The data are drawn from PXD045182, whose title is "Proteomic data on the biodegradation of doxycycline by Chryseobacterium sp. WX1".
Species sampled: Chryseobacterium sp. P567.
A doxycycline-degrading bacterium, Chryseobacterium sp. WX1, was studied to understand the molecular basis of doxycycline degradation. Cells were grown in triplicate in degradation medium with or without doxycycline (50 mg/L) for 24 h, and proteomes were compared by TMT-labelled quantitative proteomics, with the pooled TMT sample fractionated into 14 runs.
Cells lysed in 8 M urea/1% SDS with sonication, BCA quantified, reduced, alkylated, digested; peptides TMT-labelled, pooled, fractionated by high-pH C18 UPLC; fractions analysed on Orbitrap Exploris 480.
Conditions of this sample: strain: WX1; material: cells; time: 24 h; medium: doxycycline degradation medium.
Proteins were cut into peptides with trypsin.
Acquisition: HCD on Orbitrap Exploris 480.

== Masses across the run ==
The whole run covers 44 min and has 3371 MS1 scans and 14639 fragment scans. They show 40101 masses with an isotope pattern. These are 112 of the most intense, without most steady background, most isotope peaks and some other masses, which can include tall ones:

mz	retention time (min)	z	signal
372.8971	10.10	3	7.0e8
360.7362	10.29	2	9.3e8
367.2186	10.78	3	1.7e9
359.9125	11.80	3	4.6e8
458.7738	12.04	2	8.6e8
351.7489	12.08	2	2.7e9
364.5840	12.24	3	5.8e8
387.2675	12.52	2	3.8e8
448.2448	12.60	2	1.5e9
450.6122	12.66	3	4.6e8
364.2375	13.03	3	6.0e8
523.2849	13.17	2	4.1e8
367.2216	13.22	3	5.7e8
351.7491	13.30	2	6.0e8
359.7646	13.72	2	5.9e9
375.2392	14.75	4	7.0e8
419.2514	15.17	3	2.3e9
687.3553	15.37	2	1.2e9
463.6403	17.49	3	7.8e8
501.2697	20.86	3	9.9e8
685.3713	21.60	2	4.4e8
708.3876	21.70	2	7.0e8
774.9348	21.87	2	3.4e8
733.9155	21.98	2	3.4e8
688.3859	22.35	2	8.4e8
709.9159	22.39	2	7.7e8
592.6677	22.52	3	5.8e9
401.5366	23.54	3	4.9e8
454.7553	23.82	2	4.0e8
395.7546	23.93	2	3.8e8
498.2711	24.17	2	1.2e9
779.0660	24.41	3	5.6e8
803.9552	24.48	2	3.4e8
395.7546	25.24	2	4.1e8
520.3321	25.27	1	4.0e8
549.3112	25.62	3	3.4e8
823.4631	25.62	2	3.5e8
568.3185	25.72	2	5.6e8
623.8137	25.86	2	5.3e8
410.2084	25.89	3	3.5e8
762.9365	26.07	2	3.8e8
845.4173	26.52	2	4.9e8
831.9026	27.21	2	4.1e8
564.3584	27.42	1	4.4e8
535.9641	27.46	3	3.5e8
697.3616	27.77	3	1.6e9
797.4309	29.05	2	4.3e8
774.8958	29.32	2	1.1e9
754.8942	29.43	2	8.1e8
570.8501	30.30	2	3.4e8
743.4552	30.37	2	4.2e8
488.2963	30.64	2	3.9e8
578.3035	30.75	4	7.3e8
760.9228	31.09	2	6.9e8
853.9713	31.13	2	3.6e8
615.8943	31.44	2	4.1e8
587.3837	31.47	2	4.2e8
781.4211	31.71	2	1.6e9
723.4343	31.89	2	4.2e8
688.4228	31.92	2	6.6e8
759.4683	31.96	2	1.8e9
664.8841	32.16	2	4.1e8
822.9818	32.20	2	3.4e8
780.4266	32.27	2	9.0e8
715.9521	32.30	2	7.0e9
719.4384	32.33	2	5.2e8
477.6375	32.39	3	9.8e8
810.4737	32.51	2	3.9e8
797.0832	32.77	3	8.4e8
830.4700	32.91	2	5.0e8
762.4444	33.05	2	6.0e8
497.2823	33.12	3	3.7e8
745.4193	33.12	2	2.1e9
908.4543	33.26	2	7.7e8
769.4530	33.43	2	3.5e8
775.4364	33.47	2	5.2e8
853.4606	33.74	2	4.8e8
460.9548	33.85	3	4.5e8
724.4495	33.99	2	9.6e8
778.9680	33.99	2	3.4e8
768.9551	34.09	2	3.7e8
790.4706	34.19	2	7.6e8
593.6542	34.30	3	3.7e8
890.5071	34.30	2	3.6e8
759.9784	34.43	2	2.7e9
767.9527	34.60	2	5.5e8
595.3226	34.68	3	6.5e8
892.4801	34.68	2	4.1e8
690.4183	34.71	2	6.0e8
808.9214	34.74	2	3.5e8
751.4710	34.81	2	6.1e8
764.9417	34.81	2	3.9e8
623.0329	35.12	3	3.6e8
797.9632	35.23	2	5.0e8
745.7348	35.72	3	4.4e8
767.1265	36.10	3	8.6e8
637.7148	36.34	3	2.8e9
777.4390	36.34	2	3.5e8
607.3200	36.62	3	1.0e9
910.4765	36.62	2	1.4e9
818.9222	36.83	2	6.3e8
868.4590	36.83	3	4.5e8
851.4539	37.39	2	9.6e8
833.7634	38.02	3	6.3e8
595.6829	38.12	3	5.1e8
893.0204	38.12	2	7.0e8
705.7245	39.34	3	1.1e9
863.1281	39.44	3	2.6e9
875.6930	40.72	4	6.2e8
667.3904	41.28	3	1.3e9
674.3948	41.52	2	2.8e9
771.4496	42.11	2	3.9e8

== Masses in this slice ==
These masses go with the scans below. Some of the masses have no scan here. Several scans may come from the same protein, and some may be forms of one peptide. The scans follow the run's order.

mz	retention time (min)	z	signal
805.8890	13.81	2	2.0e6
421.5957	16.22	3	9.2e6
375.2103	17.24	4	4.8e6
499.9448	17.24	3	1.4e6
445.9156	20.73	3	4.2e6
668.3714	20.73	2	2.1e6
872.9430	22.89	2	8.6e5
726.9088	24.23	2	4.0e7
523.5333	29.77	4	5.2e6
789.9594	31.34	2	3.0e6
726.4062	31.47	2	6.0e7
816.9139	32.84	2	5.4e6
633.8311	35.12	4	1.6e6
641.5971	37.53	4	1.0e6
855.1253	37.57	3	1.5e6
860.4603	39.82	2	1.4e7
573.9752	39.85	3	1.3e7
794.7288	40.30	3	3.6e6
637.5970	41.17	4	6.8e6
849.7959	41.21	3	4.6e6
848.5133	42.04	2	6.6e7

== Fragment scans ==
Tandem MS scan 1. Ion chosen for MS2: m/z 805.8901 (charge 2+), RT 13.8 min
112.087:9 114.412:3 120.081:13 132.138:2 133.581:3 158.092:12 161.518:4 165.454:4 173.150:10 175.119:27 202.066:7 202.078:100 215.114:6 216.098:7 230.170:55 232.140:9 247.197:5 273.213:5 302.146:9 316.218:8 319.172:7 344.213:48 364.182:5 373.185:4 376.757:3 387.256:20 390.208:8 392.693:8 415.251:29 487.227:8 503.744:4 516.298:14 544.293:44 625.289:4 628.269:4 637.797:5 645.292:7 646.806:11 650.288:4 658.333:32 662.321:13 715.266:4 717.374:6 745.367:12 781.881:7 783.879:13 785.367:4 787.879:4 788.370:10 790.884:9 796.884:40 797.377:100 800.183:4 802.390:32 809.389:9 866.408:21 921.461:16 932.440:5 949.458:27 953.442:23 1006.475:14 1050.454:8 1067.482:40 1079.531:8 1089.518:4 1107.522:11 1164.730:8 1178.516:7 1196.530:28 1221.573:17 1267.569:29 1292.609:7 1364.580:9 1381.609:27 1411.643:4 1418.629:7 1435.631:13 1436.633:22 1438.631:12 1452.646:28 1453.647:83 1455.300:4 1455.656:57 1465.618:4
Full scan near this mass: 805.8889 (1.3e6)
Labelled peaks: y1+ 175.119, y2+ 232.140, y3+ 319.172, y4+ 390.208, y7+ 662.321, y8+ 809.389, y9+ 866.408, y10+ 953.442, y11+ 1067.482, y12+ 1196.530, y13+ 1267.569, b1+ 344.213, b2+ 415.251, b3+ 544.293, b4+ 658.333, b5+ 745.367, b6+ 802.390, b7+ 949.458, b8+ 1006.475, b9+ 1107.522, b10+ 1221.573, b11+ 1292.609, y1-NH3+ 158.092, y2-NH3+ 215.114, y3-NH3+ 302.146, y4-NH3+ 373.185, y5-NH3+ 487.227, y7-NH3+ 645.292, y11-NH3+ 1050.454, y12-H2O+ 1178.516, y13-H2O++ 625.289, b6-NH3+ 785.367, b7-NH3+ 932.440, b9-H2O+ 1089.518, a1+ 316.218, a2+ 387.256, a3+ 516.298, a5+ 717.374, a7+ 921.461, a9+ 1079.531, prec-H2O++ 796.884, prec-NH3++ 797.377, int. TN 216.098, immonium R-NH3 112.087, immonium F 120.081, intact tag 230.170
Assignment: (+229.16)-NAENSGFGTNASGR (confidence 0.99)
Protein: Inward rectifier potassium channel Irk (EU348_18350, A0A411DRR0, Chryseobacterium indologenes)

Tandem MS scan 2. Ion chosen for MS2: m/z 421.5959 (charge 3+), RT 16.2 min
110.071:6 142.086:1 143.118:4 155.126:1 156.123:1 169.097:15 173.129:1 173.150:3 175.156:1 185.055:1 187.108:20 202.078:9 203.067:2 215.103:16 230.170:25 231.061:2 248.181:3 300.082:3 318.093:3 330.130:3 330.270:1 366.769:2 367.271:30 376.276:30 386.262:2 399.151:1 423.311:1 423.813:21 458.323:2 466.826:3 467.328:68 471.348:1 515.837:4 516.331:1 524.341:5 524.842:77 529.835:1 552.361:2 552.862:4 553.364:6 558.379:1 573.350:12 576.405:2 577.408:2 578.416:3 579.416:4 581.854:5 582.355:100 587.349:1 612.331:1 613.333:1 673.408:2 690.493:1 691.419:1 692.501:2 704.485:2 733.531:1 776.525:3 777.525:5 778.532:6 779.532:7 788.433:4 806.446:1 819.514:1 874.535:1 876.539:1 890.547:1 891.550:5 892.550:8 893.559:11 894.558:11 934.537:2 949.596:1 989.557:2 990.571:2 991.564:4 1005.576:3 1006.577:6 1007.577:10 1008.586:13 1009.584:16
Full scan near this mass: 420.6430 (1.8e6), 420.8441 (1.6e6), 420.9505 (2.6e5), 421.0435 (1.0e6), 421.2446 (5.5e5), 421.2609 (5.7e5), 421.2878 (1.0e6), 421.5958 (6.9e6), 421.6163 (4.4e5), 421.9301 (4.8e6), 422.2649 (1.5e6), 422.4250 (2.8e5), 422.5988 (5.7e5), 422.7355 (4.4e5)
Labelled peaks: y1+ 376.276, y2+ 733.531, y2++ 367.271, y3++ 423.813, y4++ 467.328, y5++ 524.842, y6++ 582.355, b2+ 215.103, b3+ 330.130, y4-H2O++ 458.323, y5-H2O++ 515.837, y5-NH3++ 516.331, y6-H2O++ 573.350, b4-H2O+ 399.151, a2+ 187.108, int. DS-H2O 185.055, int. DS 203.067, int. DD 231.061, int. DDS-H2O 300.082, int. DDS 318.093, int. LK(+229.16) 471.348, int. SLK(+229.16) 558.379, int. DSLK(+229.16) 673.408, intact tag 230.170
Assignment: VDDSLK(+229.16)K(+229.16) (confidence 0.99)
Protein: ribonucleoside-diphosphate reductase (EG352_10485, A0A5R9PML1, Chryseobacterium indologenes)

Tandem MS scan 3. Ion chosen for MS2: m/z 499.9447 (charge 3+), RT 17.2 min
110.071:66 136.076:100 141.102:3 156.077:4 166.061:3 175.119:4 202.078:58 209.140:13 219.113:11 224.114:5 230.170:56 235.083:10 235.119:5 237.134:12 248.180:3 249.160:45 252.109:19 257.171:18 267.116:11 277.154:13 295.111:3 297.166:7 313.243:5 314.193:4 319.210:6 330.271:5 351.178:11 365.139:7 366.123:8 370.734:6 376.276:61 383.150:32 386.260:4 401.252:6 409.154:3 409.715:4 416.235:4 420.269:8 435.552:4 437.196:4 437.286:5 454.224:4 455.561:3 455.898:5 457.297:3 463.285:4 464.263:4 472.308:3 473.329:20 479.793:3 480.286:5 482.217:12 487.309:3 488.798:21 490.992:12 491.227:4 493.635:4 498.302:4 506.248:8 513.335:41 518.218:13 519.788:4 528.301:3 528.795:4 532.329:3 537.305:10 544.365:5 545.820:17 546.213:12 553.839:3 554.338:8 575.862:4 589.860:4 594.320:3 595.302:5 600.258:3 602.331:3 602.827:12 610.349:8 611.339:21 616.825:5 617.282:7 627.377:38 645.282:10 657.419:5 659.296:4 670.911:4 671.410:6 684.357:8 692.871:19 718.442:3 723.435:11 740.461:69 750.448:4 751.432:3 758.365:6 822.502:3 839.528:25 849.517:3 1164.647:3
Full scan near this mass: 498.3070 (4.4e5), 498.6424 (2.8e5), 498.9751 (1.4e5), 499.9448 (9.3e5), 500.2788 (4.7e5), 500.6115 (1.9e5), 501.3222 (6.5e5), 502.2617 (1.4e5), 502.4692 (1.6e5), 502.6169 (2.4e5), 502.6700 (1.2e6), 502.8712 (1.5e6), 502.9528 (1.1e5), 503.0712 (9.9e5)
Labelled peaks: y1+ 376.276, y2+ 513.335, y2++ 257.171, y3+ 627.377, y3++ 314.193, y4+ 740.461, y4++ 370.734, y5+ 839.528, y5++ 420.269, y6++ 488.798, y7++ 545.820, y8++ 611.339, y9++ 692.871, b2+ 277.154, b5+ 659.296, b6+ 758.365, y3-NH3+ 610.349, y4-NH3+ 723.435, y5-NH3+ 822.502, y6-NH3++ 480.286, y7-NH3++ 537.305, y8-NH3++ 602.827, y9-NH3++ 684.357, a2+ 249.160, int. HV-CO 209.140, int. NH-CO 224.114, int. HV 237.134, int. NH 252.109, int. YM-CO 267.116, int. YM 295.111, int. NHV 351.178, int. MNH 383.150, int. YMN 409.154, int. NHVL 464.263, int. MNHV 482.217, int. YMNH 546.213, immonium H 110.071, immonium Y 136.076, intact tag 230.170
Assignment: IYMNHVLNHK(+229.16) (confidence 0.99)
Protein: Cytochrome C biogenesis protein CcsB (EU348_22100, A0A411DTT0, Chryseobacterium indologenes)

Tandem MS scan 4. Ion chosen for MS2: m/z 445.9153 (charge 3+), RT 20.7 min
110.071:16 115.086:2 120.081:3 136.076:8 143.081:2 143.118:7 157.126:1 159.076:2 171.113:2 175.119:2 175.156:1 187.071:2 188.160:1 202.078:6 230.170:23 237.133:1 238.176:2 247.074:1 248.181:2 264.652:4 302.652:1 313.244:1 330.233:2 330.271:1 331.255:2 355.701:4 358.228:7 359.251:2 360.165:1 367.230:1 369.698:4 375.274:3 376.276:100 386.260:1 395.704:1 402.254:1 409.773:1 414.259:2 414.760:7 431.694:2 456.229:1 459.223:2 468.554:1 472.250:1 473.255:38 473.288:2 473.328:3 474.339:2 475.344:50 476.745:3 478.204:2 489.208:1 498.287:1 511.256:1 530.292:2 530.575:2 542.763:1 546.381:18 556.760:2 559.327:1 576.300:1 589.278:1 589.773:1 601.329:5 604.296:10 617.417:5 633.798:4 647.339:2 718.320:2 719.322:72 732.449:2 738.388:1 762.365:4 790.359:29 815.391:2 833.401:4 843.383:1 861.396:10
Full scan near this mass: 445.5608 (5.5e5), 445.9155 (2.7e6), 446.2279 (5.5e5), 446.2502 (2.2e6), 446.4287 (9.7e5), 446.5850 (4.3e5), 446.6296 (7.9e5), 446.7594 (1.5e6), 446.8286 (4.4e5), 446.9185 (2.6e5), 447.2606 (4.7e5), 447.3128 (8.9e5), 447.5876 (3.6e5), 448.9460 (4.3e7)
Labelled peaks: y1+ 376.276, y2+ 475.344, y2++ 238.176, y3+ 546.381, y4+ 617.417, y5+ 732.449, b1+ 358.228, b2+ 473.255, b3+ 604.296, b4+ 719.322, b5+ 790.359, b6+ 861.396, y1-NH3+ 359.251, b2-NH3+ 456.229, b6-H2O+ 843.383, a1+ 330.233, a3+ 576.300, a5+ 762.365, a6+ 833.401, int. AA-CO 115.086, int. AA 143.081, int. AV-CO 143.118, int. DA-CO 159.076, int. AV 171.113, int. DA 187.071, int. DM 247.074, intact tag 230.170
Assignment: (+229.16)-QDMDAAVK(+229.16) (confidence 0.99)
Protein: Ribosome-recycling factor (frr, A0A411DTN5, Chryseobacterium indologenes)

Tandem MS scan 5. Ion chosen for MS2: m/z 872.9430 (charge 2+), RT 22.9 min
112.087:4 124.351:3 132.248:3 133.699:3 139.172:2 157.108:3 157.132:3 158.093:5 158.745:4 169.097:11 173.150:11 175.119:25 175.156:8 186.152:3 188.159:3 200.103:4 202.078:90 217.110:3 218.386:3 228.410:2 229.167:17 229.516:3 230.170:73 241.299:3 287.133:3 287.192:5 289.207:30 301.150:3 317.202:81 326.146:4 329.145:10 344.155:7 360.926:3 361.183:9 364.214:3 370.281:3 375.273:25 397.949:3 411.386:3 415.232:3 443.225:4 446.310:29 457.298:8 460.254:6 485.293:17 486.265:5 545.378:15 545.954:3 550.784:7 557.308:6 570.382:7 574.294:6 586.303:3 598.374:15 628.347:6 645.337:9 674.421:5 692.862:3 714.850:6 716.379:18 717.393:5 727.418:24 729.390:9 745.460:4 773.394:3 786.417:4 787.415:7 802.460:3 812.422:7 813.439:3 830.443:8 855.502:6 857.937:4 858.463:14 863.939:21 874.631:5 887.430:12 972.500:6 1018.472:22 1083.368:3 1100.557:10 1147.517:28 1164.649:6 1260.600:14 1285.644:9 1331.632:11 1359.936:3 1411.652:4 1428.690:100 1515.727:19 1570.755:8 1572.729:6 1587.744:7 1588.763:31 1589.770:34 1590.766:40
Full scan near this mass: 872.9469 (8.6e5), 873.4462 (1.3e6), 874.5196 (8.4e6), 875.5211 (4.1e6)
Labelled peaks: y1+ 175.119, y3+ 361.183, y4+ 460.254, y5+ 574.294, y6+ 645.337, y7+ 773.394, y8+ 887.430, y9+ 1018.472, y10+ 1147.517, y11+ 1260.600, y12+ 1331.632, y13+ 1428.690, y13++ 714.850, b1+ 317.202, b3+ 485.293, b4+ 598.374, b5+ 727.418, b6+ 858.463, b7+ 972.500, b8+ 1100.557, b10+ 1285.644, b13+ 1570.755, y1-H2O+ 157.108, y1-NH3+ 158.093, y2-NH3+ 287.133, y3-NH3+ 344.155, y4-NH3+ 443.225, y13-NH3+ 1411.652, a1+ 289.207, a3+ 457.298, a4+ 570.382, prec-H2O++ 863.939, int. PA 169.097, int. QA 200.103, immonium R-NH3 112.087, intact tag 230.170
Assignment: (+229.16)-SPAIEMNQANVGER (confidence 0.99)
Protein: NAD-dependent epimerase/dehydratase family protein (EU348_14745, A0A411DPS9, Chryseobacterium indologenes)

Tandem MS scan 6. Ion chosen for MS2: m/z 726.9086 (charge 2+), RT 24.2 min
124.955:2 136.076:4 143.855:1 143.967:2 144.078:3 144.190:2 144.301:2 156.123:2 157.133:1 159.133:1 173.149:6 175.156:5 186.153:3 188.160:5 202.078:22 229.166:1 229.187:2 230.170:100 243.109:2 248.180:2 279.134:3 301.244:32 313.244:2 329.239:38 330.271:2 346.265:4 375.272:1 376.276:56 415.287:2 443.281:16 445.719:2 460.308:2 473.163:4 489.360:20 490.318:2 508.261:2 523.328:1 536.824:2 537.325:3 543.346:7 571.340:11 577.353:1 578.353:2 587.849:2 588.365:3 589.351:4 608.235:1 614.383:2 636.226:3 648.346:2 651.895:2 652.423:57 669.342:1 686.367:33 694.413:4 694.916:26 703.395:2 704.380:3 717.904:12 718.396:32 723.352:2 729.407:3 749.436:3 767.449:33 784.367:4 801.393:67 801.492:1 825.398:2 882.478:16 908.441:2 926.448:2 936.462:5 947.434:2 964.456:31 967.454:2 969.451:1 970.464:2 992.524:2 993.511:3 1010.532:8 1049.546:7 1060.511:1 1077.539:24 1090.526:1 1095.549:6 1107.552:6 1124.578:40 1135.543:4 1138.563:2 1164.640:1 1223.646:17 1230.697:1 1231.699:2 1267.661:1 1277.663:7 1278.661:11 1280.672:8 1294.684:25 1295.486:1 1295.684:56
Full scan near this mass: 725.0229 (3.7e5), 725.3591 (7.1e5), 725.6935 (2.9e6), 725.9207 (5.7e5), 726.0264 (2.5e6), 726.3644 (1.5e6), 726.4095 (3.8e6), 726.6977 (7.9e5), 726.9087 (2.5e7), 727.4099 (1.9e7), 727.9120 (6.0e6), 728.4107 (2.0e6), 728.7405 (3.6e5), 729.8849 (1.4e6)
Labelled peaks: y1+ 376.276, y2+ 489.360, y3+ 652.423, y4+ 767.449, y5+ 882.478, y6+ 1010.532, y7+ 1124.578, b1+ 329.239, b2+ 443.281, b3+ 571.340, b4+ 686.367, b5+ 801.393, b6+ 964.456, b7+ 1077.539, y4-H2O+ 749.436, y6-H2O+ 992.524, y6-NH3+ 993.511, y7-NH3+ 1107.552, b4-NH3+ 669.342, b5-NH3+ 784.367, b6-NH3+ 947.434, b7-NH3+ 1060.511, a1+ 301.244, a2+ 415.287, a3+ 543.346, a6+ 936.462, a7+ 1049.546, prec-H2O++ 717.904, prec-NH3++ 718.396, int. NQ 243.109, int. NQDD 473.163, immonium Y 136.076, intact tag 230.170
Assignment: (+229.16)-VNQDDYIK(+229.16) (confidence 0.99)
Protein: DoxX family protein (EG352_21680, A0AAD1DX27, Chryseobacterium indologenes)

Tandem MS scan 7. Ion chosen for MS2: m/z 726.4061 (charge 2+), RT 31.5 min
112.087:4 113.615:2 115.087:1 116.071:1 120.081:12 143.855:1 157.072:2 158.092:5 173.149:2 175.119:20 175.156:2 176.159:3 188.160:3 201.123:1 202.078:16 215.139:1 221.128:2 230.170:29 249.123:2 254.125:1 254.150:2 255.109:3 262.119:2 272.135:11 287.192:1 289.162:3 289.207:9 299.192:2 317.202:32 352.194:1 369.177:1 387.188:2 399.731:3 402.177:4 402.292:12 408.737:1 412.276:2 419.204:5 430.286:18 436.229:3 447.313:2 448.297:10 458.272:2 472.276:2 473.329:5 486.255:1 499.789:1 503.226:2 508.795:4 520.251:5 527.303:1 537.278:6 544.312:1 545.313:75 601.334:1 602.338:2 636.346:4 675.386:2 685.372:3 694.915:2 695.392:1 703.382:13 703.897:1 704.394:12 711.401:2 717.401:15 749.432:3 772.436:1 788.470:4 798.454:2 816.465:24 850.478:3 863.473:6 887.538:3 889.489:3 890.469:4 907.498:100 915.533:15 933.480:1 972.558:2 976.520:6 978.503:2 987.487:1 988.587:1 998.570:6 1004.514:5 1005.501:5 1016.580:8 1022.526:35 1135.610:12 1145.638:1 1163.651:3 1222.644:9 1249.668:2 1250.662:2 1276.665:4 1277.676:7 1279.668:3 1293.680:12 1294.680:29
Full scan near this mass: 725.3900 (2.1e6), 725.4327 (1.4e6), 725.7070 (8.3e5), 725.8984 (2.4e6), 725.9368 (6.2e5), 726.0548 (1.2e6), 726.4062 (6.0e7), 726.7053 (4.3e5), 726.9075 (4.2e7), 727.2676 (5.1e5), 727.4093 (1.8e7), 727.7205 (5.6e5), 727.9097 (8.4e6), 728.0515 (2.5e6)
Labelled peaks: y1+ 175.119, y2+ 289.162, y3+ 436.229, y4+ 537.278, y5+ 636.346, y6+ 749.432, y7+ 850.478, y8+ 907.498, y9+ 1022.526, y10+ 1135.610, b1+ 317.202, b2+ 430.286, b3+ 545.313, b4+ 602.338, b5+ 703.382, b6+ 816.465, b7+ 915.533, b8+ 1016.580, b9+ 1163.651, y1-NH3+ 158.092, y2-NH3+ 272.135, y3-NH3+ 419.204, y4-NH3+ 520.251, y8-H2O+ 889.489, y8-NH3+ 890.469, y9-H2O+ 1004.514, y9-NH3+ 1005.501, b2-H2O+ 412.276, b3-H2O+ 527.303, b5-H2O+ 685.372, b6-H2O+ 798.454, b8-H2O+ 998.570, b9-H2O+ 1145.638, a1+ 289.207, a2+ 402.292, a5+ 675.386, a6+ 788.470, a7+ 887.538, a8+ 988.587, prec-H2O++ 717.401, int. VT 201.123, int. TL 215.139, int. TF-CO 221.128, int. TF 249.123, int. FN 262.119, int. IN(+0.98)GT 387.188, immonium R-NH3 112.087, immonium F 120.081, intact tag 230.170
Assignment: (+229.16)-SIN(+0.98)GTLVTFNR (confidence 0.99)
Protein: Cytochrome C biogenesis protein CcsB (EU348_22100, A0A411DTT0, Chryseobacterium indologenes)

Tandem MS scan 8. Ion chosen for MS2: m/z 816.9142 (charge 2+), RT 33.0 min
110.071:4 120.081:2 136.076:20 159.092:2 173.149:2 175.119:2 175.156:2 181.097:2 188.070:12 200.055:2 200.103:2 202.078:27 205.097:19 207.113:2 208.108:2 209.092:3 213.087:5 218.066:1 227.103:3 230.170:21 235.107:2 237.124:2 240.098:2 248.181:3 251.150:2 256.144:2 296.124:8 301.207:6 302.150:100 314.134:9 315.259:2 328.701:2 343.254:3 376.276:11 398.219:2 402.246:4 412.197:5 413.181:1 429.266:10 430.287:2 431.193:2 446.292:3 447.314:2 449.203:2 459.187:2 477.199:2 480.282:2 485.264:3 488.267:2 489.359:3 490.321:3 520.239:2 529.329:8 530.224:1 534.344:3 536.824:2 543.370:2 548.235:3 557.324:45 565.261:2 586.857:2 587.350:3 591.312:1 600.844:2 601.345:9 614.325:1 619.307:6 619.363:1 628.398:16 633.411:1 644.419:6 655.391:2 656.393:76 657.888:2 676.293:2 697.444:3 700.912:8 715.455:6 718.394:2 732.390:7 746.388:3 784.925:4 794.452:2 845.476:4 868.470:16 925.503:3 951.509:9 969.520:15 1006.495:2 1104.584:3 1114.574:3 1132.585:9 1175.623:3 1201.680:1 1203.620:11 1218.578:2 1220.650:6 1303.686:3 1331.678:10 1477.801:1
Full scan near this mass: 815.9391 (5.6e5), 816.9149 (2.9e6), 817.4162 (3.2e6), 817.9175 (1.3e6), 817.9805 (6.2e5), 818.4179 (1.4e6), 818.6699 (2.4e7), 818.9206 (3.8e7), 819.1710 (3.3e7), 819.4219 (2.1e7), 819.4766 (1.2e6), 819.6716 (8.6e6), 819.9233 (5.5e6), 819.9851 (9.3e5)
Labelled peaks: y1+ 205.097, y2+ 302.150, b1+ 301.207, b2+ 429.266, b3+ 557.324, b4+ 656.393, b6+ 868.470, b7+ 969.520, b8+ 1132.585, b9+ 1203.620, b10+ 1331.678, y3-H2O+ 412.197, y3-NH3+ 413.181, b7-H2O+ 951.509, b8-H2O+ 1114.574, a3+ 529.329, a4+ 628.398, a8+ 1104.584, a9+ 1175.623, a10+ 1303.686, int. AQ 200.103, int. YA-CO 207.113, int. PD 213.087, int. YA 235.107, int. PDT-H2O 296.124, int. PDT 314.134, int. PDTY 477.199, int. PDTYA 548.235, int. PDTYAQ 676.293, immonium Y 136.076, immonium W 159.092, intact tag 230.170
Assignment: (+229.16)-AQQVPDTYAQPW (confidence 0.99)
Protein: Gliding motility protein GldM (EU348_15010, A0A411DQ30, Chryseobacterium indologenes)

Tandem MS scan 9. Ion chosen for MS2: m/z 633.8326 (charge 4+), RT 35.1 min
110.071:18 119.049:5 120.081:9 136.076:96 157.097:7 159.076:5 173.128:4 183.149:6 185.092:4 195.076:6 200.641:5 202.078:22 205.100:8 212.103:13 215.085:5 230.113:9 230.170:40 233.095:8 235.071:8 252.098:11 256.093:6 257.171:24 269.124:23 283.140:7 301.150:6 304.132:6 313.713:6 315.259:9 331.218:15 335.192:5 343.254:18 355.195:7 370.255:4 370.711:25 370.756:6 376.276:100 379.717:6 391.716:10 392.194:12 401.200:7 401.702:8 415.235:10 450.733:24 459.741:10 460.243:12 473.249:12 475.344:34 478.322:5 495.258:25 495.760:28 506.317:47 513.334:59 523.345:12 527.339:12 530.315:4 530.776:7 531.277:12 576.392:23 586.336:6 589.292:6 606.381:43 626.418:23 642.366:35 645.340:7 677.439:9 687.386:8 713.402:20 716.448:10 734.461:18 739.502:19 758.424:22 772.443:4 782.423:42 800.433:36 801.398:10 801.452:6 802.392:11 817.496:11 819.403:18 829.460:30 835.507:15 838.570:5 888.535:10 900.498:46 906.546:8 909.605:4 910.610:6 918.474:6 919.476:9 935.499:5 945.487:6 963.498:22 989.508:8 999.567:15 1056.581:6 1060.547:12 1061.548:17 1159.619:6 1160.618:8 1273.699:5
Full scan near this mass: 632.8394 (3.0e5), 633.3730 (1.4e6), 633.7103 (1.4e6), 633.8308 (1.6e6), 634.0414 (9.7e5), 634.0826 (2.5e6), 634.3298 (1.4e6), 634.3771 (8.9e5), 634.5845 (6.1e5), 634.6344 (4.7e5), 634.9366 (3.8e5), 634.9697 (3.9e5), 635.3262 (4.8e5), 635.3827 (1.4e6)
Labelled peaks: y1+ 376.276, y2+ 475.344, y3+ 576.392, y4+ 677.439, y5+ 734.461, y6+ 835.507, y7+ 906.546, b1+ 331.218, b3+ 527.339, b4+ 642.366, b5+ 713.402, b6+ 800.433, b7+ 963.498, y5-H2O+ 716.448, y6-H2O+ 817.496, y7-H2O+ 888.535, b6-H2O+ 782.423, b7-H2O+ 945.487, a6+ 772.443, a7+ 935.499, int. ATG-H2O 212.103, int. ATG 230.113, int. ATQ-H2O 283.140, int. ATQ 301.150, int. TMA 304.132, immonium Y 136.076, intact tag 230.170
Assignment: (+229.16)-TPVDASYMTMATQATGTTVK(+229.16) (confidence 0.99)
Protein: Cytochrome C biogenesis protein CcsB (EU348_22100, A0A411DTT0, Chryseobacterium indologenes)

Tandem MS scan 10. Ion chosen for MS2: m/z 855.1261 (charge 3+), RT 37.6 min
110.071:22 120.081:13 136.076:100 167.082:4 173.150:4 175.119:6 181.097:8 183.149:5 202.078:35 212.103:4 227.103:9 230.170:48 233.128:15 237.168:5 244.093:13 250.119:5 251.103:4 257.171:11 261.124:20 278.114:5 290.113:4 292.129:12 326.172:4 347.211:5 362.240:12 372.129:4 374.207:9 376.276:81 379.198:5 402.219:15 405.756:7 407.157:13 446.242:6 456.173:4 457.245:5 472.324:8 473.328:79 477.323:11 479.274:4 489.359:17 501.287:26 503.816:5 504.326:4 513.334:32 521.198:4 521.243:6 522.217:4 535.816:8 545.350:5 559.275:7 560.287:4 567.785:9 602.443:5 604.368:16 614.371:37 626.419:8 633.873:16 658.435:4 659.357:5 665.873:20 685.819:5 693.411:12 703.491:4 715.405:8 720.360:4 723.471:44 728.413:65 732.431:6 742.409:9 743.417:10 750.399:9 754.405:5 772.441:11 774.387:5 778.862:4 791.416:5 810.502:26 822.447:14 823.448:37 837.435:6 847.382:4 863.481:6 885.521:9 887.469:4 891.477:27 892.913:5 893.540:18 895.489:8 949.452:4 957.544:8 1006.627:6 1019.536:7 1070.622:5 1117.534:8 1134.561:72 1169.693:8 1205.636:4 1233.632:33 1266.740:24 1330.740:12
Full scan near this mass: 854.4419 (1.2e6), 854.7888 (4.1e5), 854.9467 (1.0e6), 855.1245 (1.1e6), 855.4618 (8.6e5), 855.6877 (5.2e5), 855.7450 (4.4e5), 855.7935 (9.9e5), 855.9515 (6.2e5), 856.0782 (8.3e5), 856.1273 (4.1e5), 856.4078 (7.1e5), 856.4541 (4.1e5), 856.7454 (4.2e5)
Labelled peaks: y1+ 376.276, y2+ 513.334, y2++ 257.171, y3+ 626.419, y4+ 723.471, y4++ 362.240, y5+ 810.502, y5++ 405.756, y6+ 957.544, y6++ 479.274, y7+ 1070.622, y7++ 535.816, y9+ 1330.740, y9++ 665.873, y10++ 715.405, b2+ 402.219, b3+ 501.287, b4+ 614.371, b5+ 728.413, b6+ 891.477, b7+ 1019.536, b8+ 1134.561, b9+ 1233.632, y6-CH4SO+ 893.540, y7-CH4SO+ 1006.627, y7-CH4SO++ 503.816, y8-CH4SO+ 1169.693, y9-CH4SO+ 1266.740, y9-CH4SO++ 633.873, b8-NH3+ 1117.534, a6+ 863.481, a9+ 1205.636, int. PY-CO 233.128, int. QD 244.093, int. NY-CO 250.119, int. PY 261.124, int. NY 278.114, int. YQ 292.129, int. PYL 374.207, int. YQD 407.157, int. NYQD 521.198, int. PYLM(+15.99) 521.243, immonium H 110.071, immonium Y 136.076, intact tag 230.170
Assignment: (+229.16)-GDVLNYQDVPYLM(+15.99)SPLHK(+229.16) (confidence 0.99)
Protein: Cytochrome C biogenesis protein CcsB (EU348_22100, A0A411DTT0, Chryseobacterium indologenes)

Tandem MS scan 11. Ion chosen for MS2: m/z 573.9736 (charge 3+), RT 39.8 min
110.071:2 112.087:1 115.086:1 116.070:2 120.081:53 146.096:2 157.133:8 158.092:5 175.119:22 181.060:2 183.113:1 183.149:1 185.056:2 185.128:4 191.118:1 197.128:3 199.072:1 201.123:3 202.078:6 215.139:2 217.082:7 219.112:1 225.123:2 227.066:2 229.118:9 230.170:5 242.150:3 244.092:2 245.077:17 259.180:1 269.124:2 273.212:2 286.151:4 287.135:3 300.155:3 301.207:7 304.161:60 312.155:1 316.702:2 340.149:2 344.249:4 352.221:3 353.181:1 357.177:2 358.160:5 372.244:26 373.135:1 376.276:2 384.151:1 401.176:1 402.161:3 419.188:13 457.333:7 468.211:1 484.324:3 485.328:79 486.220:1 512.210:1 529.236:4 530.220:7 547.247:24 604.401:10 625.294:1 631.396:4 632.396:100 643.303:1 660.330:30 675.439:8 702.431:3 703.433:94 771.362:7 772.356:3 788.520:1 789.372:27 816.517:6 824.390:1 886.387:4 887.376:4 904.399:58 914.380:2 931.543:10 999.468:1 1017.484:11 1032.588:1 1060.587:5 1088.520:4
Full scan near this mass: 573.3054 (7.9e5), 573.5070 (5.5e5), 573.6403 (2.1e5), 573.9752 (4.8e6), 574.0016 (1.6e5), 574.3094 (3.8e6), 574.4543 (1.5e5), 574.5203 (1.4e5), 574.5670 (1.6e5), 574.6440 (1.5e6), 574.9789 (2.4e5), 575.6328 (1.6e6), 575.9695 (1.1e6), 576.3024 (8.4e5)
Labelled peaks: y1+ 175.119, y2+ 304.161, y3+ 419.188, y4+ 547.247, y5+ 660.330, y6+ 789.372, y7+ 904.399, y8+ 1017.484, y9+ 1088.520, b1+ 301.207, b2+ 372.244, b3+ 485.328, b4+ 632.396, b5+ 703.433, b6+ 816.517, b7+ 931.543, b8+ 1060.587, y1-NH3+ 158.092, y2-H2O+ 286.151, y2-NH3+ 287.135, y3-H2O+ 401.176, y3-NH3+ 402.161, y4-H2O+ 529.236, y4-NH3+ 530.220, y5-NH3+ 643.303, y6-H2O+ 771.362, y7-H2O+ 886.387, y7-NH3+ 887.376, y8-H2O+ 999.468, a1+ 273.212, a2+ 344.249, a3+ 457.333, a4+ 604.401, a5+ 675.439, a6+ 788.520, a8+ 1032.588, int. AL-CO 157.133, int. AL 185.128, int. FA-CO 191.118, int. ID-CO 201.123, int. DE-CO 217.082, int. FA 219.112, int. DE-H2O 227.066, int. ID 229.118, int. LQ 242.150, int. QD 244.092, int. DE 245.077, int. AID 300.155, int. IDE-H2O 340.149, int. LQD 357.177, int. IDE 358.160, int. QDE 373.135, int. DELQ 486.220, immonium R-NH3 112.087, immonium F 120.081, intact tag 230.170
Assignment: (+229.16)-AALFAIDELQDER (confidence 0.90) / (+229.16)-AALFAIDEIQDER (confidence 0.10)
Protein: Methionine synthase (EG352_17565, A0A4U8VNU1, Chryseobacterium indologenes)

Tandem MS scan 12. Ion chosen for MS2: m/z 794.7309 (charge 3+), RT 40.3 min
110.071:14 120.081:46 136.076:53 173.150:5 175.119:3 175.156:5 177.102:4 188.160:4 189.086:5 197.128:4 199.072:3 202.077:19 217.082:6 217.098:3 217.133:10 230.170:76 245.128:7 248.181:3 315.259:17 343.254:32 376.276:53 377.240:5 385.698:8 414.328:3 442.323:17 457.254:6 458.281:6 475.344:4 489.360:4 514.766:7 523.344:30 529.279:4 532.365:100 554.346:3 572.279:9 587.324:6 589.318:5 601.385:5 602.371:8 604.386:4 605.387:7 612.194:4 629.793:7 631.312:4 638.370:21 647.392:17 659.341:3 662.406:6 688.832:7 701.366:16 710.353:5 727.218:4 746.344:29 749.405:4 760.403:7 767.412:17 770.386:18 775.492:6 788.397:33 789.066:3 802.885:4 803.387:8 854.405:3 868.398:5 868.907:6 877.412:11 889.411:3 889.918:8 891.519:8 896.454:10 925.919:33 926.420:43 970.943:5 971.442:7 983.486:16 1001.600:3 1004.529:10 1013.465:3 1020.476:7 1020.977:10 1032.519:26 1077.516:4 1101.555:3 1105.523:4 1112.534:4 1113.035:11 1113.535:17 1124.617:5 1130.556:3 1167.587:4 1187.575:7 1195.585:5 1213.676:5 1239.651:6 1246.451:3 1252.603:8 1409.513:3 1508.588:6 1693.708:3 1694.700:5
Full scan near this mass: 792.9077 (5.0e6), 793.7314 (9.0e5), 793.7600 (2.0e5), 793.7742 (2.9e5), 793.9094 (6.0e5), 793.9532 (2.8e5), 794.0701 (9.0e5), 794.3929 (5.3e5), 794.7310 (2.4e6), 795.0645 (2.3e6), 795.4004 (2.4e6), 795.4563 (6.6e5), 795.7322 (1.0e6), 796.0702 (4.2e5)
Labelled peaks: y1+ 376.276, y2+ 523.344, y3+ 638.370, y4+ 767.412, y5+ 896.454, y6+ 983.486, y7+ 1130.556, y8+ 1187.575, b1+ 343.254, b2+ 458.281, b3+ 587.324, b4+ 701.366, b5+ 788.397, b7+ 1032.519, b8+ 1195.585, b9+ 1252.603, y4-H2O+ 749.405, y7-NH3+ 1113.535, y13-H2O++ 889.411, b5-H2O+ 770.386, a1+ 315.259, a5+ 760.403, a7+ 1004.529, a8+ 1167.587, int. SE-CO 189.086, int. SE-H2O 199.072, int. SE 217.082, int. PF-CO 217.133, int. PF 245.128, immonium F 120.081, immonium Y 136.076, intact tag 230.170
Assignment: (+229.16)-IDENSPFYGFSEEDFK(+229.16) (confidence 0.90)
Protein: Inward rectifier potassium channel Irk (EU348_18350, A0A411DRR0, Chryseobacterium indologenes)

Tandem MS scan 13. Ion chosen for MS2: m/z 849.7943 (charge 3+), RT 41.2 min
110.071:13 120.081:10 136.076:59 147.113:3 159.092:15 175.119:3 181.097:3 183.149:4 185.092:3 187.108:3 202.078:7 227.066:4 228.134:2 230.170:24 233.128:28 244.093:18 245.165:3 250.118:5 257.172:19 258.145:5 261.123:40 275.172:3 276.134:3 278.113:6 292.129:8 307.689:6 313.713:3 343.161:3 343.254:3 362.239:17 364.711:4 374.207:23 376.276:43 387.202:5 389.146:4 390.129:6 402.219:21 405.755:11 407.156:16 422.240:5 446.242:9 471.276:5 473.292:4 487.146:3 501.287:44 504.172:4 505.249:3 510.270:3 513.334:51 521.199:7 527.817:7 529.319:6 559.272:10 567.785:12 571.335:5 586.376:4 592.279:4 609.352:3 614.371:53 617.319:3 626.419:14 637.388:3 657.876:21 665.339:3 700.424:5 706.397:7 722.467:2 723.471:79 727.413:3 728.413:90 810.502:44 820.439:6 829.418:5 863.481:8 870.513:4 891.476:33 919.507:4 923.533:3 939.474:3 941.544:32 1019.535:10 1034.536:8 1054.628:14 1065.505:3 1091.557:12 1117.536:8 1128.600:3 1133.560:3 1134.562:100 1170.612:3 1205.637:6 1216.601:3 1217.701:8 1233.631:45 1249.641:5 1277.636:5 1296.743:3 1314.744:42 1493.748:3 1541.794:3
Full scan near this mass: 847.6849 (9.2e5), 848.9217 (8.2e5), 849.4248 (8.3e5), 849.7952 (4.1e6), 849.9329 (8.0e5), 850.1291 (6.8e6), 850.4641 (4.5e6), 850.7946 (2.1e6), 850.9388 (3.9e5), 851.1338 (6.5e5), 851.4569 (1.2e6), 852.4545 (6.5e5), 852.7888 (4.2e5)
Relative to scan 10, the neutral mass is about 16.00 Da lighter. Shared peaks include scan 10's y1+, y2+, y2++, y3+, y4+, y4++, y5+ and y5++. Moved by the same mass, divided by the ion's charge: that scan's y6+ to 941.544, y6++ to 471.276, y7+ to 1054.628, y7++ to 527.817, y9+ to 1314.744.
Labelled peaks: y1+ 376.276, y2+ 513.334, y2++ 257.172, y3+ 626.419, y3++ 313.713, y4+ 723.471, y4++ 362.239, y5+ 810.502, y5++ 405.755, y6+ 941.544, y6++ 471.276, y7+ 1054.628, y7++ 527.817, y8+ 1217.701, y8++ 609.352, y9+ 1314.744, y9++ 657.876, b2+ 402.219, b3+ 501.287, b4+ 614.371, b5+ 728.413, b6+ 891.476, b7+ 1019.535, b8+ 1134.562, b9+ 1233.631, b11+ 1493.748, y6-H2O+ 923.533, y9-H2O+ 1296.743, y12-NH3++ 820.439, b8-NH3+ 1117.536, b9-NH3+ 1216.601, a3+ 473.292, a4+ 586.376, a6+ 863.481, a9+ 1205.637, int. SP 185.092, int. LN 228.134, int. PY-CO 233.128, int. QD 244.093, int. NY-CO 250.118, int. PY 261.123, int. NY 278.113, int. YQ 292.129, int. QDV 343.161, int. PYL 374.207, int. YQD 407.156, int. PYLM 505.249, int. NYQD 521.199, int. PYLMS 592.279, immonium H 110.071, immonium Y 136.076, intact tag 230.170
Assignment: (+229.16)-GDVLNYQDVPYLMSPLHK(+229.16) (confidence 0.99)
Protein: Cytochrome C biogenesis protein CcsB (EU348_22100, A0A411DTT0, Chryseobacterium indologenes)

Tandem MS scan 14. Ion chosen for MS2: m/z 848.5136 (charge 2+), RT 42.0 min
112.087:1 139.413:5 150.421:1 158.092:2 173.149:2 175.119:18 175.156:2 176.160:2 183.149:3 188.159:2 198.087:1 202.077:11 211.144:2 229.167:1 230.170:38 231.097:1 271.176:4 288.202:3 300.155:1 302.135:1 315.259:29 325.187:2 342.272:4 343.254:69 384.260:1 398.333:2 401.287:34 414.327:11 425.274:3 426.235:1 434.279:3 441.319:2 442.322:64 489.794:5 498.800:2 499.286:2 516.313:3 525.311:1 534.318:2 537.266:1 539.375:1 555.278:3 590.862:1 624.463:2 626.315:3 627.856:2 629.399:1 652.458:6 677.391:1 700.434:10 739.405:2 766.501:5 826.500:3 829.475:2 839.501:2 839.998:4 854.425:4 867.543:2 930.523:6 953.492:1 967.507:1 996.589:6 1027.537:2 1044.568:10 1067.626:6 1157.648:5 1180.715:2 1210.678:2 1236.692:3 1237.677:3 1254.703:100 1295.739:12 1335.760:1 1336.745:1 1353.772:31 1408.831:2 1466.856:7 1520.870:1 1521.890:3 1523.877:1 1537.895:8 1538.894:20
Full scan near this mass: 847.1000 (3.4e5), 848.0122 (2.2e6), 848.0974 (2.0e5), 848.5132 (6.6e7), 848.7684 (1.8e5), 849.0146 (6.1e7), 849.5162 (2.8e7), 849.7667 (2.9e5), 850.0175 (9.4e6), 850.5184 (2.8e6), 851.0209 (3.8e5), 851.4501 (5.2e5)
Labelled peaks: y1+ 175.119, y2+ 288.202, y3+ 401.287, y4+ 516.313, y5+ 629.399, y6+ 700.434, y7+ 829.475, y8+ 930.523, y9+ 1044.568, y10+ 1157.648, y11+ 1254.703, y11++ 627.856, y12+ 1353.772, y12++ 677.391, b1+ 343.254, b2+ 442.322, b3+ 539.375, b4+ 652.458, b5+ 766.501, b6+ 867.543, b7+ 996.589, b8+ 1067.626, b9+ 1180.715, b10+ 1295.739, b11+ 1408.831, y1-NH3+ 158.092, y2-NH3+ 271.176, y3-NH3+ 384.260, y4-NH3+ 499.286, y9-NH3+ 1027.537, y11-H2O+ 1236.692, y11-NH3+ 1237.677, y12-H2O+ 1335.760, y12-NH3+ 1336.745, a1+ 315.259, a2+ 414.327, a4+ 624.463, prec-H2O++ 839.501, prec-NH3++ 839.998, int. PI-CO 183.149, int. PI 211.144, int. TE 231.097, int. AID 300.155, int. TEA 302.135, int. PIN 325.187, int. PINT 426.235, int. PINTE 555.278, int. PINTEA 626.315, immonium R-NH3 112.087, intact tag 230.170
Assignment: (+229.16)-IVPINTEAIDILR (confidence 0.50) / (+229.16)-IVPINTEALDILR (confidence 0.50)
Protein: Cytochrome C biogenesis protein CcsB (EU348_22100, A0A411DTT0, Chryseobacterium indologenes)

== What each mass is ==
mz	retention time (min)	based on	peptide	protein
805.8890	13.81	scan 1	(+229.16)-NAENSGFGTNASGR	Inward rectifier potassium channel Irk (A0A411DRR0)
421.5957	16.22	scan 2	VDDSLK(+229.16)K(+229.16)	ribonucleoside-diphosphate reductase (A0A5R9PML1)
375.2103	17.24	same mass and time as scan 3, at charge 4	IYMNHVLNHK(+229.16)	Cytochrome C biogenesis protein CcsB (A0A411DTT0)
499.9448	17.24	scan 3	IYMNHVLNHK(+229.16)	Cytochrome C biogenesis protein CcsB (A0A411DTT0)
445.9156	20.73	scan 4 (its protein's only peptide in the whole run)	(+229.16)-QDMDAAVK(+229.16)	frr (rests on one peptide)
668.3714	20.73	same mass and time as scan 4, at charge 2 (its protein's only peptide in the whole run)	(+229.16)-QDMDAAVK(+229.16)	frr (rests on one peptide)
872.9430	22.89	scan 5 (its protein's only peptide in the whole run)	(+229.16)-SPAIEMNQANVGER	NAD-dependent epimerase/dehydratase family protein (A0A411DPS9) (rests on one peptide)
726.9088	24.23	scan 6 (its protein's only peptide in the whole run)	(+229.16)-VNQDDYIK(+229.16)	DoxX family protein (A0AAD1DX27) (rests on one peptide)
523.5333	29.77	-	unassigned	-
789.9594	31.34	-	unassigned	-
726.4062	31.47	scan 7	(+229.16)-SIN(+0.98)GTLVTFNR	Cytochrome C biogenesis protein CcsB (A0A411DTT0)
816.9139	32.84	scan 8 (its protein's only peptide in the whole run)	(+229.16)-AQQVPDTYAQPW	Gliding motility protein GldM (A0A411DQ30) (rests on one peptide)
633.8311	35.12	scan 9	(+229.16)-TPVDASYMTMATQATGTTVK(+229.16)	Cytochrome C biogenesis protein CcsB (A0A411DTT0)
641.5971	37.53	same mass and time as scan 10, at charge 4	(+229.16)-GDVLNYQDVPYLM(+15.99)SPLHK(+229.16)	Cytochrome C biogenesis protein CcsB (A0A411DTT0)
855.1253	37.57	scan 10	(+229.16)-GDVLNYQDVPYLM(+15.99)SPLHK(+229.16)	Cytochrome C biogenesis protein CcsB (A0A411DTT0)
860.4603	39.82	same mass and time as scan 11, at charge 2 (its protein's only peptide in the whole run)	(+229.16)-AALFAIDELQDER	Methionine synthase (A0A4U8VNU1) (rests on one peptide)
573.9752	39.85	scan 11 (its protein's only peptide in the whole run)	(+229.16)-AALFAIDELQDER	Methionine synthase (A0A4U8VNU1) (rests on one peptide)
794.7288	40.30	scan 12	(+229.16)-IDENSPFYGFSEEDFK(+229.16)	Inward rectifier potassium channel Irk (A0A411DRR0)
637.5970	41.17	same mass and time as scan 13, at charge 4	(+229.16)-GDVLNYQDVPYLMSPLHK(+229.16)	Cytochrome C biogenesis protein CcsB (A0A411DTT0)
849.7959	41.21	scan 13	(+229.16)-GDVLNYQDVPYLMSPLHK(+229.16)	Cytochrome C biogenesis protein CcsB (A0A411DTT0)
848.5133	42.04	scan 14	(+229.16)-IVPINTEAIDILR (I or L uncertain)	Cytochrome C biogenesis protein CcsB (A0A411DTT0)

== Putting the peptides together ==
- Scans 1 and 12: 2 peptides of Inward rectifier potassium channel Irk (EU348_18350, A0A411DRR0, Chryseobacterium indologenes). These scans cover residues 13-26 and 234-249 of its 323 residues.
- Scans 3, 7, 9, 10, 13 and 14: 5 peptides of Cytochrome C biogenesis protein CcsB (EU348_22100, A0A411DTT0, Chryseobacterium indologenes). These scans cover residues 130-147, 207-217, 236-255, 388-397 and 563-575 of its 1089 residues.